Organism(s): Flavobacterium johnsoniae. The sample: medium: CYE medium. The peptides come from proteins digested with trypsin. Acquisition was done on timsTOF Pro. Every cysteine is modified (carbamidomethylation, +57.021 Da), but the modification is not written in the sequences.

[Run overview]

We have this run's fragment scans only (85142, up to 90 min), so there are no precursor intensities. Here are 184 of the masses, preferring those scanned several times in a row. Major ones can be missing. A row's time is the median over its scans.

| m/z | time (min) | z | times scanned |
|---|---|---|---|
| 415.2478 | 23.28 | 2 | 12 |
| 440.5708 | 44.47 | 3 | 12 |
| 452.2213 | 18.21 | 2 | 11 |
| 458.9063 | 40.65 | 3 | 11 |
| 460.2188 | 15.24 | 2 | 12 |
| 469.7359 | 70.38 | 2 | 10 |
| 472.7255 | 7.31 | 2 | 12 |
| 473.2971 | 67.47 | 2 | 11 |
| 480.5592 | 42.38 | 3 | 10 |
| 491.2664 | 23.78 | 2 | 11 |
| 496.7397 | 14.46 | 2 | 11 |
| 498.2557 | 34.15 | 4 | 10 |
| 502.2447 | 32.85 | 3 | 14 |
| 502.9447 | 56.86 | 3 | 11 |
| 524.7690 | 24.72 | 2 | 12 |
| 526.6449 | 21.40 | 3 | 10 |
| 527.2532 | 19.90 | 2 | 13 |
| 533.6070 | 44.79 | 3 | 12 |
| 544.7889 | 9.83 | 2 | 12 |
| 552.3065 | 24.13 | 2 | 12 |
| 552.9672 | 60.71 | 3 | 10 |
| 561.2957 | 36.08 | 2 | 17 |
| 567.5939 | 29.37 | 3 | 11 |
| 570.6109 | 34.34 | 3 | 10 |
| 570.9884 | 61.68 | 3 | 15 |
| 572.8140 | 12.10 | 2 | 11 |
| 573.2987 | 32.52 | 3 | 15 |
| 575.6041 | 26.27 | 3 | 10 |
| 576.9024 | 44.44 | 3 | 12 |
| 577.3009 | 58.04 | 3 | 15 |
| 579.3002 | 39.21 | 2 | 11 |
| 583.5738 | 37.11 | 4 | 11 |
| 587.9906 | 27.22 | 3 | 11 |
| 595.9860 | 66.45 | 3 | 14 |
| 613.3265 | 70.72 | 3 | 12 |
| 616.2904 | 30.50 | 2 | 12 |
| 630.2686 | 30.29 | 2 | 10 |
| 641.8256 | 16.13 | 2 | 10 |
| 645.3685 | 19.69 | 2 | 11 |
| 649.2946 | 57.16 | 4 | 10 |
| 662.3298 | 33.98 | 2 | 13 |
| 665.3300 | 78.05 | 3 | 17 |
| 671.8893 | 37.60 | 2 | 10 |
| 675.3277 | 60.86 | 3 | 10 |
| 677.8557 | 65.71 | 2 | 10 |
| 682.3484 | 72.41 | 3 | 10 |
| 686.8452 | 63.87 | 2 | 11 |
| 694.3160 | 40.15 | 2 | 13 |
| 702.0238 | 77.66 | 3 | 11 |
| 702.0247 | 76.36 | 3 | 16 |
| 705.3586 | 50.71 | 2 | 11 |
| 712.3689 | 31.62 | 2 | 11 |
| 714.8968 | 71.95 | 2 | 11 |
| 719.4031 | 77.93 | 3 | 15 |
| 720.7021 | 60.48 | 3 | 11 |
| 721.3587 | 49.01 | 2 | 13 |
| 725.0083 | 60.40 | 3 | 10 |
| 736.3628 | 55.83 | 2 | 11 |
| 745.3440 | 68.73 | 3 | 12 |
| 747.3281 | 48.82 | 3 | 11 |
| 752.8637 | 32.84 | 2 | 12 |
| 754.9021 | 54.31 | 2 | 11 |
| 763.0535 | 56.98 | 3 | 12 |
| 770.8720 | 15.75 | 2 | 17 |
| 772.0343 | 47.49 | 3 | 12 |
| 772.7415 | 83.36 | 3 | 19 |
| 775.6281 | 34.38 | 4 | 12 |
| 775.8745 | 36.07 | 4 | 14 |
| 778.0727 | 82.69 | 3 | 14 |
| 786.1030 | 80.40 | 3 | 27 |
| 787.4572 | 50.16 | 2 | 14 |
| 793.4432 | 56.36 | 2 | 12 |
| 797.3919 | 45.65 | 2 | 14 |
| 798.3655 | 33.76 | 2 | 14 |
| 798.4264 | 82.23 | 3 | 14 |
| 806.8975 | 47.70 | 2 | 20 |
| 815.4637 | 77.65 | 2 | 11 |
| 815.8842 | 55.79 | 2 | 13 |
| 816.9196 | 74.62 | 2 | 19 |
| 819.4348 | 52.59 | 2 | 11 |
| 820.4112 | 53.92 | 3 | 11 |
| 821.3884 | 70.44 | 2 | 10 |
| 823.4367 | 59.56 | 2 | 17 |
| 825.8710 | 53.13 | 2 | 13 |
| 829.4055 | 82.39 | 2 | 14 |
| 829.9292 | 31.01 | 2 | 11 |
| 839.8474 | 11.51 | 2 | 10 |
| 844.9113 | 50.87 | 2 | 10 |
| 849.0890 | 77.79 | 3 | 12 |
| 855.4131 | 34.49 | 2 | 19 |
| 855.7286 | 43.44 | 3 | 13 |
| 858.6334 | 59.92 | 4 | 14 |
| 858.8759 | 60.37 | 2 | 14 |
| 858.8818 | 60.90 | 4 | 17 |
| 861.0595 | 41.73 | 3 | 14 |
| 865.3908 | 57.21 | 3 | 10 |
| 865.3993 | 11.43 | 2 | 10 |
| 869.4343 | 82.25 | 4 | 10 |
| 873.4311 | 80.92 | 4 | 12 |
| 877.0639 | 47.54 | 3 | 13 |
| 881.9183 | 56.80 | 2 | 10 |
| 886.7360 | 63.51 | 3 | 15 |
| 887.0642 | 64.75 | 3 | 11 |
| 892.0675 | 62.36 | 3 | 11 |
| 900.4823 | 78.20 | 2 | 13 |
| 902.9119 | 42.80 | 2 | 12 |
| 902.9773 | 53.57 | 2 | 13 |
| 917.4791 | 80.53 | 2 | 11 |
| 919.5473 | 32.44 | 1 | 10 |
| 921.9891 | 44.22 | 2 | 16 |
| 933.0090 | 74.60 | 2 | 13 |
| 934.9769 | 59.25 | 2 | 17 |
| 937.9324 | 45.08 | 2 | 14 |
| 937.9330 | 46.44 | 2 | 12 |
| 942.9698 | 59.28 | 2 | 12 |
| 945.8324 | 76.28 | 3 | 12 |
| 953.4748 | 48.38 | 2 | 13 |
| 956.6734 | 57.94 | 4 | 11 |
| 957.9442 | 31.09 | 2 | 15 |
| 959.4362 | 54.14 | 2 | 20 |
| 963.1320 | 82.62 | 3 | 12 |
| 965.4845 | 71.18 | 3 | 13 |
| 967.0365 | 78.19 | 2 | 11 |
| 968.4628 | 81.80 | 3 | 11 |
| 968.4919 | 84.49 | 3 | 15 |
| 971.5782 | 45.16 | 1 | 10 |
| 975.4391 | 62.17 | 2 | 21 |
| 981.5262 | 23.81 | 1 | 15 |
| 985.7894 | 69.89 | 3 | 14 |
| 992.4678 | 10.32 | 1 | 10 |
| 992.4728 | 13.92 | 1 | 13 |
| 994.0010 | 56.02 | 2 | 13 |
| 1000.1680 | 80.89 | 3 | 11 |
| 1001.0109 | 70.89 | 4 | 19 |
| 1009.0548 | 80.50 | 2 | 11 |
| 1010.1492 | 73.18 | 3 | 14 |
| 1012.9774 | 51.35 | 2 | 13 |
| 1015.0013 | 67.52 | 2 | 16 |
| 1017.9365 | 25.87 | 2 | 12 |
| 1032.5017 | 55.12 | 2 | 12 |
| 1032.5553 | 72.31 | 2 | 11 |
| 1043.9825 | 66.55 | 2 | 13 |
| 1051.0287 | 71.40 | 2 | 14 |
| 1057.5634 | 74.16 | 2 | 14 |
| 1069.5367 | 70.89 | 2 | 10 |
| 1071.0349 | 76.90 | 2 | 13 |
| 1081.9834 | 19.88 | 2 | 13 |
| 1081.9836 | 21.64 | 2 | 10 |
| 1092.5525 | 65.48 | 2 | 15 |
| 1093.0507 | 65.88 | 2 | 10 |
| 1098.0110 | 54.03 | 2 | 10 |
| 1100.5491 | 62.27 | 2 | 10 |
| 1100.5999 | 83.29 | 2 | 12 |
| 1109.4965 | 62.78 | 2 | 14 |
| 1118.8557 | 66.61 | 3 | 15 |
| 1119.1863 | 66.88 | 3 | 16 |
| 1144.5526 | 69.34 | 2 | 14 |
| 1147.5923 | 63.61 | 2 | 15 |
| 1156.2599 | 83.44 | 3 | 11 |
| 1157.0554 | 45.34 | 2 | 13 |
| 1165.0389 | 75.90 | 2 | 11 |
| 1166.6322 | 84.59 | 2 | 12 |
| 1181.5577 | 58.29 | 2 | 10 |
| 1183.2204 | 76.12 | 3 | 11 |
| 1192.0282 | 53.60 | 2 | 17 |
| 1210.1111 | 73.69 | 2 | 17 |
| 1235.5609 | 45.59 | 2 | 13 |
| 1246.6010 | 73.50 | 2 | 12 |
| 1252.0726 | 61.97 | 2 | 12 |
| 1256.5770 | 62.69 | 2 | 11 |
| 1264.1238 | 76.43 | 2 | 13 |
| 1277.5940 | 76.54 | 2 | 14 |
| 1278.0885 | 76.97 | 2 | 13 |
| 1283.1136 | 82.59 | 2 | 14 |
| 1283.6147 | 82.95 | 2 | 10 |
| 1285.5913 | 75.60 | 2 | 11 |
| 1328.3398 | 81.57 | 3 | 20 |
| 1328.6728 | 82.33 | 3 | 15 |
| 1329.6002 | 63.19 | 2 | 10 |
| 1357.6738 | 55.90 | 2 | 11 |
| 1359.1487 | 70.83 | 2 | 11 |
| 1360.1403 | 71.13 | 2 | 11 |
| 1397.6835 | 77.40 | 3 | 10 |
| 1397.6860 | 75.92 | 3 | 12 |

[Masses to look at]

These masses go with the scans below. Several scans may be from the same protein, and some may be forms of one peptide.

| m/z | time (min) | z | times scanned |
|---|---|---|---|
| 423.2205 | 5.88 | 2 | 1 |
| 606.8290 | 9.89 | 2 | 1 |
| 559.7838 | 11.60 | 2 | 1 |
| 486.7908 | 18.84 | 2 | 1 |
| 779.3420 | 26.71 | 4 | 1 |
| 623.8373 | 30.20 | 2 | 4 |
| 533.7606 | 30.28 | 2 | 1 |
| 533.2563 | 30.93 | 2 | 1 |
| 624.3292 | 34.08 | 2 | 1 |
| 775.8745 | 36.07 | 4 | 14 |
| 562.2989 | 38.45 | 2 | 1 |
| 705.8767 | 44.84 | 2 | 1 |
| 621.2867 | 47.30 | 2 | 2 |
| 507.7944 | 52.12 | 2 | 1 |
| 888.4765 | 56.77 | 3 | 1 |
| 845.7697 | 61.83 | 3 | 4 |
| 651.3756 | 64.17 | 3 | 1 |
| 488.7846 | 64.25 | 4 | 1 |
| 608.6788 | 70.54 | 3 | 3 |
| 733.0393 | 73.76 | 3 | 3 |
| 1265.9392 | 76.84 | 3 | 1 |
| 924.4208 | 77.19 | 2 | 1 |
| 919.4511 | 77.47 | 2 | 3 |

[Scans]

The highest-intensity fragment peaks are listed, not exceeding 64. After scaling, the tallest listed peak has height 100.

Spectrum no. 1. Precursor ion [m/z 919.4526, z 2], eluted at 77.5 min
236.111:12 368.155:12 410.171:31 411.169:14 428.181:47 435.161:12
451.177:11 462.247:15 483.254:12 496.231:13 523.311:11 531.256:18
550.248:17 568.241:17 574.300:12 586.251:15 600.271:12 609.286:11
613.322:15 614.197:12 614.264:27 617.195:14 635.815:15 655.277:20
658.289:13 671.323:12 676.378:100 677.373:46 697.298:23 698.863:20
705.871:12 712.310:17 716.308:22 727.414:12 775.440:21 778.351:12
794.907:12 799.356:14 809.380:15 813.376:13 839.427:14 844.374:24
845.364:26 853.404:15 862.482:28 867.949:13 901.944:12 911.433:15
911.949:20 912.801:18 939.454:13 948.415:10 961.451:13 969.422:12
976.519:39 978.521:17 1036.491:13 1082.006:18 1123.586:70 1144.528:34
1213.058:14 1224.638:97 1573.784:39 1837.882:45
Putative IDs:
1. YTYWTFGGSVPGSFIR, probability 99%
Marked peaks: b3-H2O = 410.171; b3 = 428.181; b4 = 614.264; y6 = 676.378; b5-H2O = 697.298; y13^2 = 705.871; y7 = 775.440; b6-H2O = 844.374; y8 = 862.482; y10 = 976.519; y11 = 1123.586; b10-H2O = 1144.528; y12 = 1224.638; y14 = 1573.784; precursor = 1837.882

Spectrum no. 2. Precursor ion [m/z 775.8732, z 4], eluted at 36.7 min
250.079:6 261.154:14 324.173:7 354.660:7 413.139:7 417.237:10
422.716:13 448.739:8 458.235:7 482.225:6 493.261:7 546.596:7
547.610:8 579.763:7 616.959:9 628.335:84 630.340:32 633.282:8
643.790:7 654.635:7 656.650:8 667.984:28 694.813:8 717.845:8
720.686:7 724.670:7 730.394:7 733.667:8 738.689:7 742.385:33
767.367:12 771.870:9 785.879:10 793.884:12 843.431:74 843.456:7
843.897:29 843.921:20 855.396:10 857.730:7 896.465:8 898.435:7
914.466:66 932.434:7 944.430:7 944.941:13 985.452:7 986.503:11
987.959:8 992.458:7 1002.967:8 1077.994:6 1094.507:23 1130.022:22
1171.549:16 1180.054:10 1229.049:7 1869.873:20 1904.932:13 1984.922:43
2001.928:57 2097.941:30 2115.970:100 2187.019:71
Putative IDs: no peptide assigned

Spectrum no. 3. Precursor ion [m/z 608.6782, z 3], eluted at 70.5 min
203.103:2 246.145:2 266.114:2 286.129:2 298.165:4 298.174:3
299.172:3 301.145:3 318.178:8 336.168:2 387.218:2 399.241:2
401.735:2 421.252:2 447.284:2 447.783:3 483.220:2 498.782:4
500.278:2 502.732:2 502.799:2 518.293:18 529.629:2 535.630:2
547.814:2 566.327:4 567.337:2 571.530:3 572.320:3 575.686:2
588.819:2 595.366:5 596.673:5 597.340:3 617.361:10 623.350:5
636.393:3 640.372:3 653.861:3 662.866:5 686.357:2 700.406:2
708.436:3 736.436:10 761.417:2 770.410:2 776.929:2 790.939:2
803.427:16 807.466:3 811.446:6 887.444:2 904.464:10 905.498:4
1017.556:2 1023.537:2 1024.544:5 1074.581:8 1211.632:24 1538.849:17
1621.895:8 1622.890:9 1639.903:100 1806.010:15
Putative IDs:
1. AITTILHGLTGEVTVNGK, probability 99%
Marked peaks: internal TT = 203.103; y3-NH3 = 301.145; y3 = 318.178; b4 = 387.218; internal ILHG = 421.252; y5-H2O = 500.278; y5 = 518.293; y6 = 617.361; b13^2 = 653.861; y13^2 = 662.866; y15-NH3^2 = 761.417; y8 = 803.427; b8 = 807.466; y16-H2O^2 = 811.446; y9-NH3 = 887.444; y9 = 904.464; y10 = 1017.556; y11 = 1074.581; y12 = 1211.632; y15 = 1538.849; y16-H2O = 1621.895; y16-NH3 = 1622.890; y16 = 1639.903

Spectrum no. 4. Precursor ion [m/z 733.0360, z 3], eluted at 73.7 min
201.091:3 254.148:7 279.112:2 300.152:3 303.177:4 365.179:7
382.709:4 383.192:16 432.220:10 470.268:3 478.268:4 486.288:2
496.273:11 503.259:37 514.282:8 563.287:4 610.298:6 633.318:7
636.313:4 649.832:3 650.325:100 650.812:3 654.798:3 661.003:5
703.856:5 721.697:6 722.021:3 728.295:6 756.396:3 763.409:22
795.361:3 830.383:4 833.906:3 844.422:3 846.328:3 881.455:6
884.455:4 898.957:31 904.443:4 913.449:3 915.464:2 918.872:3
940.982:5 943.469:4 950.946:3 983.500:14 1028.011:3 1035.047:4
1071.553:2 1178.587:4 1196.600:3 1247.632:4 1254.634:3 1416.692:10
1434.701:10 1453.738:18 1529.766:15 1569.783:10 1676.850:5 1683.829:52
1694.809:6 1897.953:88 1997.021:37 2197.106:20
Putative IDs:
1. EAVTINDRPFAGYLFAEAGR, probability 99%
Marked peaks: b3 = 300.152; y3 = 303.177; b4-H2O = 383.192; y4 = 432.220; a5 = 486.288; b5-H2O = 496.273; y5 = 503.259; b5 = 514.282; b10-H2O^2 = 563.287; y17^3 = 633.318; y12^2 = 649.832; y6 = 650.325; y7 = 763.409; y15-NH3^2 = 833.906; b8-H2O = 881.455; y16^2 = 898.957; y9 = 983.500; b11-H2O = 1196.600; b13-H2O = 1416.692; b13 = 1434.701; b14-H2O = 1529.766; y14 = 1569.783; b15-H2O = 1676.850; y15 = 1683.829; y17 = 1897.953; y18 = 1997.021; precursor = 2197.106

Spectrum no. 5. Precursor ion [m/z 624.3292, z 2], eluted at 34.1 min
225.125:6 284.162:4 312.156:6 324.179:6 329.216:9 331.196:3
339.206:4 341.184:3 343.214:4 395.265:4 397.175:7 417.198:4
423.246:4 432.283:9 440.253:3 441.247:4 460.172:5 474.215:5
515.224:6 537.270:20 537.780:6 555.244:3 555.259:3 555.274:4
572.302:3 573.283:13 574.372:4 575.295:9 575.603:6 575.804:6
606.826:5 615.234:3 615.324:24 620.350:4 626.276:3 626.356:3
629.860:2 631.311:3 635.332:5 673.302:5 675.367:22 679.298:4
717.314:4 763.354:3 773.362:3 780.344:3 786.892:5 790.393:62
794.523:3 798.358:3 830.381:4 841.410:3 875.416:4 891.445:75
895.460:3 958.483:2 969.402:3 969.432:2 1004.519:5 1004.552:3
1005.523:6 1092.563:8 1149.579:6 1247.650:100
Putative IDs:
1. VGSLTN(+0.98)GGELTAK, probability 90%
Marked peaks: b4-H2O = 339.206; internal SLTN(+0.98) = 417.198; y4 = 432.283; b5-H2O = 440.253; y11-H2O^2 = 537.270; y11-NH3^2 = 537.780; b6-H2O = 555.274; b6 = 573.283; precursor-H2O^2 = 615.324; y7 = 675.367; y8-NH3 = 773.362; y8 = 790.393; b9-H2O = 798.358; y9 = 891.445; y10 = 1004.519; y10+i = 1005.523; precursor = 1247.650

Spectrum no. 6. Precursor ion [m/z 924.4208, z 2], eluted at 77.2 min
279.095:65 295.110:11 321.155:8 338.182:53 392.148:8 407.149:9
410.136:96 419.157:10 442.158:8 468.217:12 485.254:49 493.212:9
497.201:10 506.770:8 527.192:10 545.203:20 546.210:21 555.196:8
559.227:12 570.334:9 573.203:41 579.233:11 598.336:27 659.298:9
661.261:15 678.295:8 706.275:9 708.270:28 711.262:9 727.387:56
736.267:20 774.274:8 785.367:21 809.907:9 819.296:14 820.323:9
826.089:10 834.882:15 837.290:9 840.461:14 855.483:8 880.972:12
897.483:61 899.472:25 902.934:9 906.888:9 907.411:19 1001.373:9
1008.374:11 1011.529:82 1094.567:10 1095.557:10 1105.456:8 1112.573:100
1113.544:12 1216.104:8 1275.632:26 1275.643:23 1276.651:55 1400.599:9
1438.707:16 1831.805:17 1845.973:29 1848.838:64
Putative IDs:
1. YDMYYTNGLELFYR, probability 99%
Marked peaks: b2 = 279.095; internal MY = 295.110; y2-NH3 = 321.155; y2 = 338.182; b3 = 410.136; y3-NH3 = 468.217; y3 = 485.254; a4 = 545.203; b4-H2O = 555.196; b4 = 573.203; y4 = 598.336; a5 = 708.270; y5 = 727.387; b5 = 736.267; y12^2 = 785.367; b6-H2O = 819.296; y6 = 840.461; y7 = 897.483; b8 = 1008.374; y8 = 1011.529; y9-H2O = 1094.567; y9-NH3 = 1095.557; y9 = 1112.573; y10 = 1275.632; y11 = 1438.707

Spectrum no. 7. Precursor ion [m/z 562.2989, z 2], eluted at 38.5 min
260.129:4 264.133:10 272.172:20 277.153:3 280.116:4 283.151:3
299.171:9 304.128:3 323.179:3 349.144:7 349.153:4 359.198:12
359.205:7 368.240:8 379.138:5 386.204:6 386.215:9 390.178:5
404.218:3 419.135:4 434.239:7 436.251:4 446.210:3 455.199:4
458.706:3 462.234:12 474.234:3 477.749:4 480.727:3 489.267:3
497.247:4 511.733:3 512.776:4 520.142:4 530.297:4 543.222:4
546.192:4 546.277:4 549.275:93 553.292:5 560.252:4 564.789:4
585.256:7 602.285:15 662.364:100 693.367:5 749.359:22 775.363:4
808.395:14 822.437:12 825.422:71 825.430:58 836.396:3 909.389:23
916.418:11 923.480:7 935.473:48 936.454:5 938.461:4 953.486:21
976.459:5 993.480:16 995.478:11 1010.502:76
Putative IDs:
1. IGQYLYNPR, probability 98%
Marked peaks: y2 = 272.172; internal YL = 277.153; b3 = 299.171; y3 = 386.215; a4 = 434.239; b4 = 462.234; y8-NH3^2 = 497.247; y4 = 549.275; precursor-H2O^2 = 553.292; y5 = 662.364; y6-NH3 = 808.395; y6 = 825.422; y7-NH3 = 936.454; y7 = 953.486; y8-NH3 = 993.480; y8 = 1010.502

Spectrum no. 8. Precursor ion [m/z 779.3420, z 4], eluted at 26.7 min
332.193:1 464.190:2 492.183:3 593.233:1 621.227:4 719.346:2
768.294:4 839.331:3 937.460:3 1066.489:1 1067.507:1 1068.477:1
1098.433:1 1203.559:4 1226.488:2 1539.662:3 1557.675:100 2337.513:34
Putative IDs: no peptide assigned

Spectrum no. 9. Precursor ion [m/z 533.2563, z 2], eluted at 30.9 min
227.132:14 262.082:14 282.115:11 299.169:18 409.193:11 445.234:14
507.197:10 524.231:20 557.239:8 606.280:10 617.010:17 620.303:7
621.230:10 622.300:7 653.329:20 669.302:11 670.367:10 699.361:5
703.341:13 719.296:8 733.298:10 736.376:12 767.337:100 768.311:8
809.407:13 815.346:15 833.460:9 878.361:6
Putative IDs:
1. GLQPFDM(+15.99)NK, probability 60%
Marked peaks: b3 = 299.169; internal PFDM(+15.99)N = 621.230; y6-CH4SO = 703.341; y6 = 767.337; y7-NH3 = 878.361

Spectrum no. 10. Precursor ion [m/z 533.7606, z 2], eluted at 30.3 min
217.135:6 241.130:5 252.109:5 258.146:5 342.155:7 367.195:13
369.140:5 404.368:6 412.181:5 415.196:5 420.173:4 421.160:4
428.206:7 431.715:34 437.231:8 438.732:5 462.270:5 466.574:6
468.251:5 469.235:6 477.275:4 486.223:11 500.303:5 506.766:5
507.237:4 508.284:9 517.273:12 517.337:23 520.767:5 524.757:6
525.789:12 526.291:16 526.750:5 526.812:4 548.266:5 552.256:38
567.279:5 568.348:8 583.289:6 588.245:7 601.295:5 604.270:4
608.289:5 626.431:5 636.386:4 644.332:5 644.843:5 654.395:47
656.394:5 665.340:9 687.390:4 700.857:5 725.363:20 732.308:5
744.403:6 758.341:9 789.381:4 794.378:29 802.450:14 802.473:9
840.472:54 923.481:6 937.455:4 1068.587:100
Putative IDs:
1. GFHNMIGYK, probability 90%
Marked peaks: b3 = 342.155; y3 = 367.195; y7^2 = 431.715; y4-H2O = 462.270; precursor-H2O^2 = 524.757; y6 = 725.363

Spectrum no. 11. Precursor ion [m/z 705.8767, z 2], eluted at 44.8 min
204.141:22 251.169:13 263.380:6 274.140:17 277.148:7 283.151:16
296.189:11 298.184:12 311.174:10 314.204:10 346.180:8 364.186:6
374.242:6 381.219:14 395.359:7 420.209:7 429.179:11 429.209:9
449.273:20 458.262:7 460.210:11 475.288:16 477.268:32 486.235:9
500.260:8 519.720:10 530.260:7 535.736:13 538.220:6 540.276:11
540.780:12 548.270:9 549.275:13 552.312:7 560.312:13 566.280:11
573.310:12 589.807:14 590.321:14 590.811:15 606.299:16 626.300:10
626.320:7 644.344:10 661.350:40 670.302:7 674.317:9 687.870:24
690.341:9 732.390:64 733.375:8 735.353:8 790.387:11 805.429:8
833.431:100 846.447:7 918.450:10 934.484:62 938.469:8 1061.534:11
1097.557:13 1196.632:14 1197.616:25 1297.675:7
Putative IDs:
1. ITVYTTAADTNLK, probability 99%
Marked peaks: internal TTA = 274.140; b3 = 314.204; internal TVY = 364.186; y3 = 374.242; a4 = 449.273; y4-NH3 = 458.262; y4 = 475.288; b4 = 477.268; y10-H2O^2 = 540.276; y10-H2O^2+i = 540.780; y10^2 = 549.275; b5-H2O = 560.312; y11-H2O^2 = 589.807; y5 = 590.321; y6 = 661.350; y7 = 732.390; y8 = 833.431; b9-H2O = 918.450; y9 = 934.484; y10 = 1097.557; y11 = 1196.632; y12 = 1297.675

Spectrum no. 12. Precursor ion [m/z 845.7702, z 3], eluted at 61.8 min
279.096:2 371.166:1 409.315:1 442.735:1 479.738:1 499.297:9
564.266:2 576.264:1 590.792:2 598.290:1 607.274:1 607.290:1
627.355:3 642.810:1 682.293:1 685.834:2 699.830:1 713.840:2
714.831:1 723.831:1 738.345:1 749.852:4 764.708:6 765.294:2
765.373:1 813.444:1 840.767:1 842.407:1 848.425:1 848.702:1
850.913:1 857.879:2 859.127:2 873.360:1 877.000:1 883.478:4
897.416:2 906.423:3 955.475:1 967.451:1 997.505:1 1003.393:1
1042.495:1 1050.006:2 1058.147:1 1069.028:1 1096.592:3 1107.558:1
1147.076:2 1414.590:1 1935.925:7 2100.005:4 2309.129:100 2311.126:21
Putative IDs:
1. LIPIYDSNLHDASVNANAQPNIR, probability 90%
Marked peaks: internal YD = 279.096; internal NANA = 371.166; y4 = 499.297; internal PIYDS = 576.264; y5 = 627.355; y8 = 883.478; y9 = 997.505; y19^2 = 1050.006; y10 = 1096.592; y18 = 1935.925; y21 = 2309.129

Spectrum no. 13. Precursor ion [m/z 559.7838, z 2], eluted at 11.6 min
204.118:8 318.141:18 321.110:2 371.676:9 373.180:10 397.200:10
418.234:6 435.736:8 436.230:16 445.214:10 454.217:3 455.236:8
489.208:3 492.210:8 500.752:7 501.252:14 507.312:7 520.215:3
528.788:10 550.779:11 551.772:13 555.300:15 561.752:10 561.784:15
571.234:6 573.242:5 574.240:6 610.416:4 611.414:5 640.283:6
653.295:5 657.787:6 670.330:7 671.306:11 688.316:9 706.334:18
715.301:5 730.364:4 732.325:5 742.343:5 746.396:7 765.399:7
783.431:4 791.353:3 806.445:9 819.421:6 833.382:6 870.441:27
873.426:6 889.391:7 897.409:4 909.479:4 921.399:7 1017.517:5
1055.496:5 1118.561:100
Putative IDs:
1. TFSIDHDRK, probability 99%
Marked peaks: b3-H2O = 318.141; y3 = 418.234; y8-NH3^2 = 500.752; precursor-H2O^2 = 550.779; y4 = 555.300; y5-NH3 = 653.295; y5 = 670.330; y6-H2O = 765.399; y7 = 870.441; y8 = 1017.517; precursor = 1118.561

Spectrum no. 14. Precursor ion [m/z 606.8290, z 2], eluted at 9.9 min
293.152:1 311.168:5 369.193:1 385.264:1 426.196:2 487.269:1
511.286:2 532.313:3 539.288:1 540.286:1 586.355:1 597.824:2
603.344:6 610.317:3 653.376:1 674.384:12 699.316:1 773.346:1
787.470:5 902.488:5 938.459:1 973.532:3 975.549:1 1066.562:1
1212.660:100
Putative IDs:
1. (-17.03)-QKADLAAEQKK, probability 90%
Marked peaks: b3 = 311.168; b4 = 426.196; y9^2 = 487.269; a5 = 511.286; y4 = 532.313; b5 = 539.288; precursor-H2O^2 = 597.824; y5 = 603.344; b6 = 610.317; y6 = 674.384; y7 = 787.470; y8 = 902.488; b9 = 938.459; y9 = 973.532; b10 = 1066.562; precursor = 1212.660

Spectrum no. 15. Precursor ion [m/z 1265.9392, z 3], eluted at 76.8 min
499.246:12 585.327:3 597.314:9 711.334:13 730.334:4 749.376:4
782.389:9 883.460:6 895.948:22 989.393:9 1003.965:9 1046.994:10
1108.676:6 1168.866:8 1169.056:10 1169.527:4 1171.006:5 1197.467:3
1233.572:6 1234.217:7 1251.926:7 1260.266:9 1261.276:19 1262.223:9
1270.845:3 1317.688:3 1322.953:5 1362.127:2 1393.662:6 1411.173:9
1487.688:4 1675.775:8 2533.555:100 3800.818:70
Putative IDs:
1. VLGDNPDLSVLIEGHTDDDPYAGSGPIANNWDLSTK, probability 60%
Marked peaks: b5 = 499.246; b7 = 711.334; y6 = 749.376; y17^2 = 895.948; b22^2 = 1169.056; precursor-NH3^3 = 1260.266; y26^2 = 1393.662

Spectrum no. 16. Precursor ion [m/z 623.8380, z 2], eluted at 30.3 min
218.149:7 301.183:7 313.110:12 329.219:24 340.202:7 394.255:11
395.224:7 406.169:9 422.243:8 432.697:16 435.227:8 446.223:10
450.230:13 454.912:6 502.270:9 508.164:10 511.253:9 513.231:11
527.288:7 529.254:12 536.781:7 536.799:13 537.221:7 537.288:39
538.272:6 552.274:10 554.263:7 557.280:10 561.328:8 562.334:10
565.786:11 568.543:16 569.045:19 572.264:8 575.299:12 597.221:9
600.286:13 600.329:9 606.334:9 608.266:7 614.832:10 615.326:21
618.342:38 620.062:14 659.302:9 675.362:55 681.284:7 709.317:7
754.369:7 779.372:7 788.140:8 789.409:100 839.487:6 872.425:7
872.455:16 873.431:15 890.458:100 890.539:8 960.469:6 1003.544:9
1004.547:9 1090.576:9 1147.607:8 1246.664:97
Relative to scan 5, the neutral mass is about 0.98 Da lighter. Recurring here: that scan's y7. Shifted by that mass: that scan's y8 to 789.409, y9 to 890.458, y10 to 1003.544.
Putative IDs:
1. VGSLTNGGELTAK, probability 99%
Marked peaks: y2 = 218.149; y3-H2O = 301.183; y10^2 = 502.270; y11-H2O^2 = 536.781; y5 = 561.328; y12-NH3^2 = 565.786; y6-H2O = 600.329; precursor-H2O^2 = 614.832; precursor-NH3^2 = 615.326; y6 = 618.342; y7 = 675.362; y8 = 789.409; y9-H2O = 872.455; y9-NH3 = 873.431; y9 = 890.458; y10 = 1003.544; y10+i = 1004.547; y11 = 1090.576; y12 = 1147.607; precursor = 1246.664

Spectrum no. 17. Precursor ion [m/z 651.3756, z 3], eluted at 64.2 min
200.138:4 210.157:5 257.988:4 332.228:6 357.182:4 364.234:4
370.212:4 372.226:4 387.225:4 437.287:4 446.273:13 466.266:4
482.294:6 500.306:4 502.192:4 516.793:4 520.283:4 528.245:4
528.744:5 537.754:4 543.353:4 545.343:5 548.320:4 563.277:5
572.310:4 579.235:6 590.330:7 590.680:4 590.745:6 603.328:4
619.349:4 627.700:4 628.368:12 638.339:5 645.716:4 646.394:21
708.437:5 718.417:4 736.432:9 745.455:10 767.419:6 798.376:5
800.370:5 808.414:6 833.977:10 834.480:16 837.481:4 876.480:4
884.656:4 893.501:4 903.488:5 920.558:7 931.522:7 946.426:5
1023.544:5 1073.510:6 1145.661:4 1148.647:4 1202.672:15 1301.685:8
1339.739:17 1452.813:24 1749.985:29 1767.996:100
Against scan 3, the neutral mass is about 128.09 Da heavier. Shared peaks include scan 3's b4. Shifted by that mass: scan 3's y3 to 446.273 (y4 here), y5 to 646.394 (y6 here), y6 to 745.455 (y7 here), y8 to 931.522 (y9 here), y10 to 1145.661 (y11 here).
Putative IDs:
1. AITTILHGLTGEVTVNGKK, probability 99%
Marked peaks: y3 = 332.228; internal ILH = 364.234; b4 = 387.225; y4 = 446.273; y9^2 = 466.266; b5-H2O = 482.294; b5 = 500.306; y10^2 = 516.793; y5 = 545.343; y18^3 = 627.700; y6-H2O = 628.368; y6 = 646.394; y7 = 745.455; y16^2 = 833.977; y16^2+i = 834.480; b9 = 920.558; y9 = 931.522; y11 = 1145.661; y12 = 1202.672; y13 = 1339.739; y14 = 1452.813; y17-H2O = 1749.985; y17 = 1767.996

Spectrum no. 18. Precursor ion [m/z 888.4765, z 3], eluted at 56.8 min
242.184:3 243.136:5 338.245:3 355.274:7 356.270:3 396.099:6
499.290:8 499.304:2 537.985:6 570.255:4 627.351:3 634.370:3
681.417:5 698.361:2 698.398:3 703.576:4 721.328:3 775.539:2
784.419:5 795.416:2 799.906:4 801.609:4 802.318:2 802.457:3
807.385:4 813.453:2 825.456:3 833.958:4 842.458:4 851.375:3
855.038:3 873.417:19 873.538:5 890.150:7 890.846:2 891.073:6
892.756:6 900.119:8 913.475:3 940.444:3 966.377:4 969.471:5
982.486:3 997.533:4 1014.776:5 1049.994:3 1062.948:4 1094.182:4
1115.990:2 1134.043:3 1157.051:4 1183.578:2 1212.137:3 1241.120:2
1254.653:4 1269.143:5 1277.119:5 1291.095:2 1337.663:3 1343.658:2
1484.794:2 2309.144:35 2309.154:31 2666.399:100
Compared with scan 12, this peptide measures about 128.12 Da heavier. Shared peaks include that scan's y4, y5, y19^2 and y21.
Putative IDs:
1. KLIPIYDSNLHDASVNANAQPNIR, probability 90%
Marked peaks: b2 = 242.184; b3-NH3 = 338.245; b3 = 355.274; y4 = 499.304; y5 = 627.351; y6 = 698.398; b14^2 = 784.419; y7-NH3 = 795.416; b15^2 = 833.958; y9 = 997.533; y19^2 = 1049.994; y12 = 1254.653; y21 = 2309.144

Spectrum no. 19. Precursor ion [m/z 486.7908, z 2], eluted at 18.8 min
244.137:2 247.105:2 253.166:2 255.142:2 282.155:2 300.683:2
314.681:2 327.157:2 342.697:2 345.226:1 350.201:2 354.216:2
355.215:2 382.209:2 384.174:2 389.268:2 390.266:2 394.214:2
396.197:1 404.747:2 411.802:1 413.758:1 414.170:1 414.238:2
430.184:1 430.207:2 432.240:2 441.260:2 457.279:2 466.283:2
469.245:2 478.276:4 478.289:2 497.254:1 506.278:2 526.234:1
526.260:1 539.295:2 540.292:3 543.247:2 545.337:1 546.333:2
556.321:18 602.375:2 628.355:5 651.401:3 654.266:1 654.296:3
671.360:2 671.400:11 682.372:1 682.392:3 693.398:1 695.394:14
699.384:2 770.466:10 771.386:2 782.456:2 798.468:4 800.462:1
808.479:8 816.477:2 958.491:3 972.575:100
Putative IDs:
1. FIRPNAVR, probability 95%
Marked peaks: b5^2 = 314.681; y3 = 345.226; b6^2 = 350.201; internal PNAV = 382.209; a3 = 389.268; y7-NH3^2 = 404.747; y4-H2O = 441.260; precursor-NH3^2 = 478.276; y5-NH3 = 539.295; y5 = 556.321; b5 = 628.355; a6 = 671.400; b6-NH3 = 682.372; y6-NH3 = 695.394; b6 = 699.384; a7 = 770.466; b7 = 798.468; y7-NH3 = 808.479; precursor = 972.575

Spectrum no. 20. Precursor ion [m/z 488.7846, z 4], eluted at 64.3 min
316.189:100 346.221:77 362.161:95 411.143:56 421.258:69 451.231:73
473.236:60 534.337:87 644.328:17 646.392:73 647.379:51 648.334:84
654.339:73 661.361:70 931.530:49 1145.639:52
The same neutral mass as scan 17, at another charge and at about the same time. Shared peaks include scan 17's y6, y9 and y11.
Putative IDs:
1. AITTILHGLTGEVTVNGKK, probability 60%
Marked peaks: internal ITT = 316.189; internal ILHG = 421.258; y6 = 646.392; y13-H2O^2 = 661.361; y9 = 931.530; y11 = 1145.639

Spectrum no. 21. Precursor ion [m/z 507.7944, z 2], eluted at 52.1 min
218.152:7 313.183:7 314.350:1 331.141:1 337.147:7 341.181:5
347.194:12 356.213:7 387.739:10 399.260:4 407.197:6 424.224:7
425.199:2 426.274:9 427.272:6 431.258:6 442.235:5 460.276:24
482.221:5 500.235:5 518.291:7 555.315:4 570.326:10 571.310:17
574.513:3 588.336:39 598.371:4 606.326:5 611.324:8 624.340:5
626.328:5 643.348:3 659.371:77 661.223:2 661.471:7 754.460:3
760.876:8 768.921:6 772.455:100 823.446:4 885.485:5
Putative IDs:
1. ELLAQLEAK, probability 99%
Marked peaks: y2 = 218.152; y3 = 347.194; b3 = 356.213; internal LLAQ = 426.274; y4 = 460.276; b5 = 555.315; y5-H2O = 570.326; y5-NH3 = 571.310; y5 = 588.336; y6 = 659.371; y7 = 772.455

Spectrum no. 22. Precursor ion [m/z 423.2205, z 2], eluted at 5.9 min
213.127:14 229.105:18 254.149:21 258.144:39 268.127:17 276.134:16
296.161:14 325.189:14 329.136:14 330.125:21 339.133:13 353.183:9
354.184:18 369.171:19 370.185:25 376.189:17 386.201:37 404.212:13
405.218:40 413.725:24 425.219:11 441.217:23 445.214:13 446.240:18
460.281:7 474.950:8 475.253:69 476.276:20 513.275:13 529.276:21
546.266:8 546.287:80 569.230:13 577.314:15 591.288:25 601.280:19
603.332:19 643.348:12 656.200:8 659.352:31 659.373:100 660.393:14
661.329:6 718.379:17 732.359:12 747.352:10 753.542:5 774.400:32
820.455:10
Putative IDs:
1. ADLAAEQK, probability 99%
Marked peaks: y2-NH3 = 258.144; b4-H2O = 353.183; y3-H2O = 386.201; y3 = 404.212; y4 = 475.253; y5 = 546.287; y6 = 659.373; y7 = 774.400

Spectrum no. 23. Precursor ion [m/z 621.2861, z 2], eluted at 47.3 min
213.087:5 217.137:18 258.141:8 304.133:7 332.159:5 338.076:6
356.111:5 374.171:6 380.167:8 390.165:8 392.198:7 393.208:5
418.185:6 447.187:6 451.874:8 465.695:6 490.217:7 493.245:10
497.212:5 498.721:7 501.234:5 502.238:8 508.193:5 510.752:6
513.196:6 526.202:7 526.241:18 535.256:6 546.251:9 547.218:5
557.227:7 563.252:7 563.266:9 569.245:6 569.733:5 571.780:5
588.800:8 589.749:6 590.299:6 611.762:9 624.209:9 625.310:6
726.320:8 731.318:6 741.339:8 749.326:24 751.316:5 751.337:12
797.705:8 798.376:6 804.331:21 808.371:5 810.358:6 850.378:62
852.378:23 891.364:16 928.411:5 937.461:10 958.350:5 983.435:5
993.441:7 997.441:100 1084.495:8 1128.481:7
Putative IDs:
1. LMFTEGCVER, probability 99%
Marked peaks: a2 = 217.137; internal MFT = 380.167; b3 = 392.198; y8-H2O^2 = 490.217; b4 = 493.245; y4 = 563.266; y6-H2O = 731.318; y6 = 749.326; y7 = 850.378; y8 = 997.441; y9 = 1128.481

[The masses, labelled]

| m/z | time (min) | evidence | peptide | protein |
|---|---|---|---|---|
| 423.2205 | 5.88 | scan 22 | ADLAAEQK | Chemotaxis protein MotB (A0A1M6PAU9) |
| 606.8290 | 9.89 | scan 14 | (-17.03)-QKADLAAEQKK | Chemotaxis protein MotB (A0A1M6PAU9) |
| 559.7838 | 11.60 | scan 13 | TFSIDHDRK | Glucosylceramidase (A0A1M5GE51) |
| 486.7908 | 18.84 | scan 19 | FIRPNAVR | Glucosylceramidase (A0A1M5GE51) |
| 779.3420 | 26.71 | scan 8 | no label | - |
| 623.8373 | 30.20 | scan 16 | VGSLTNGGELTAK | Copper-containing nitrite reductase (A0A1M5NZE9) |
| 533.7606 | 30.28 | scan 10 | GFHNMIGYK | Lipid A deacylase LpxR family protein (A0A1M5TH62) |
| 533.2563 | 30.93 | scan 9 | GLQPFDM(+15.99)NK (uncertain) | Copper-containing nitrite reductase (A0A1M5NZE9), if the peptide is right |
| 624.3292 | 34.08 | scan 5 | VGSLTN(+0.98)GGELTAK | Copper-containing nitrite reductase (A0A1M5NZE9) |
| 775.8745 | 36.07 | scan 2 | no label | - |
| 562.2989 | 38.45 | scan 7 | IGQYLYNPR | Lipid A deacylase LpxR family protein (A0A1M5TH62) |
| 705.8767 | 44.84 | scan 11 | ITVYTTAADTNLK | Glucosylceramidase (A0A1M5GE51) |
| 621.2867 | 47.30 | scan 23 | LMFTEGCVER | Glucosylceramidase (A0A1M5GE51) |
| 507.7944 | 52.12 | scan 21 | ELLAQLEAK | Chemotaxis protein MotB (A0A1M6PAU9) |
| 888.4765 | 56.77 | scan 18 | KLIPIYDSNLHDASVNANAQPNIR | Lipid A deacylase LpxR family protein (A0A1M5TH62) |
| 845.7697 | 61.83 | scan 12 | LIPIYDSNLHDASVNANAQPNIR | Lipid A deacylase LpxR family protein (A0A1M5TH62) |
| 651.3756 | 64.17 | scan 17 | AITTILHGLTGEVTVNGKK | Copper-containing nitrite reductase (A0A1M5NZE9) |
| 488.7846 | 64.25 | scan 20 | AITTILHGLTGEVTVNGKK (uncertain) | Copper-containing nitrite reductase (A0A1M5NZE9), if the peptide is right |
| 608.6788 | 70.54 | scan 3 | AITTILHGLTGEVTVNGK | Copper-containing nitrite reductase (A0A1M5NZE9) |
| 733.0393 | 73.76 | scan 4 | EAVTINDRPFAGYLFAEAGR | Lipid A deacylase LpxR family protein (A0A1M5TH62) |
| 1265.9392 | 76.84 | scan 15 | VLGDNPDLSVLIEGHTDDDPYAGSGPIANNWDLSTK (uncertain) | Chemotaxis protein MotB (A0A1M6PAU9), if the peptide is right |
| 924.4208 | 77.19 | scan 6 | YDMYYTNGLELFYR | Lipid A deacylase LpxR family protein (A0A1M5TH62) |
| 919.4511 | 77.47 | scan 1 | YTYWTFGGSVPGSFIR | Copper-containing nitrite reductase (A0A1M5NZE9) |

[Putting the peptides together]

- Scans 1, 3, 5, 16 and 17: 4 peptides of Copper-containing nitrite reductase (SAMN05444388_105164, A0A1M5NZE9). These scans cover residues 83-98, 232-244 and 419-437 of its 479 residues. Scans 9 and 20 may belong here too.
- Scans 4, 6, 7, 10, 12 and 18: 6 peptides of Lipid A deacylase LpxR family protein (SAMN05444388_111132, A0A1M5TH62). These scans cover residues 42-55, 74-82, 87-106, 137-145 and 208-231 of its 319 residues.
- Scans 11, 13, 19 and 23: 4 peptides of Glucosylceramidase (SAMN05444388_101372, A0A1M5GE51). These scans cover residues 38-50, 151-159, 334-343 and 421-428 of its 487 residues.
- Scans 14, 21 and 22: 3 peptides of Chemotaxis protein MotB (SAMN05444388_10823, A0A1M6PAU9). These scans cover residues 77-87 and 115-123 of its 314 residues. Scan 15 may belong here too.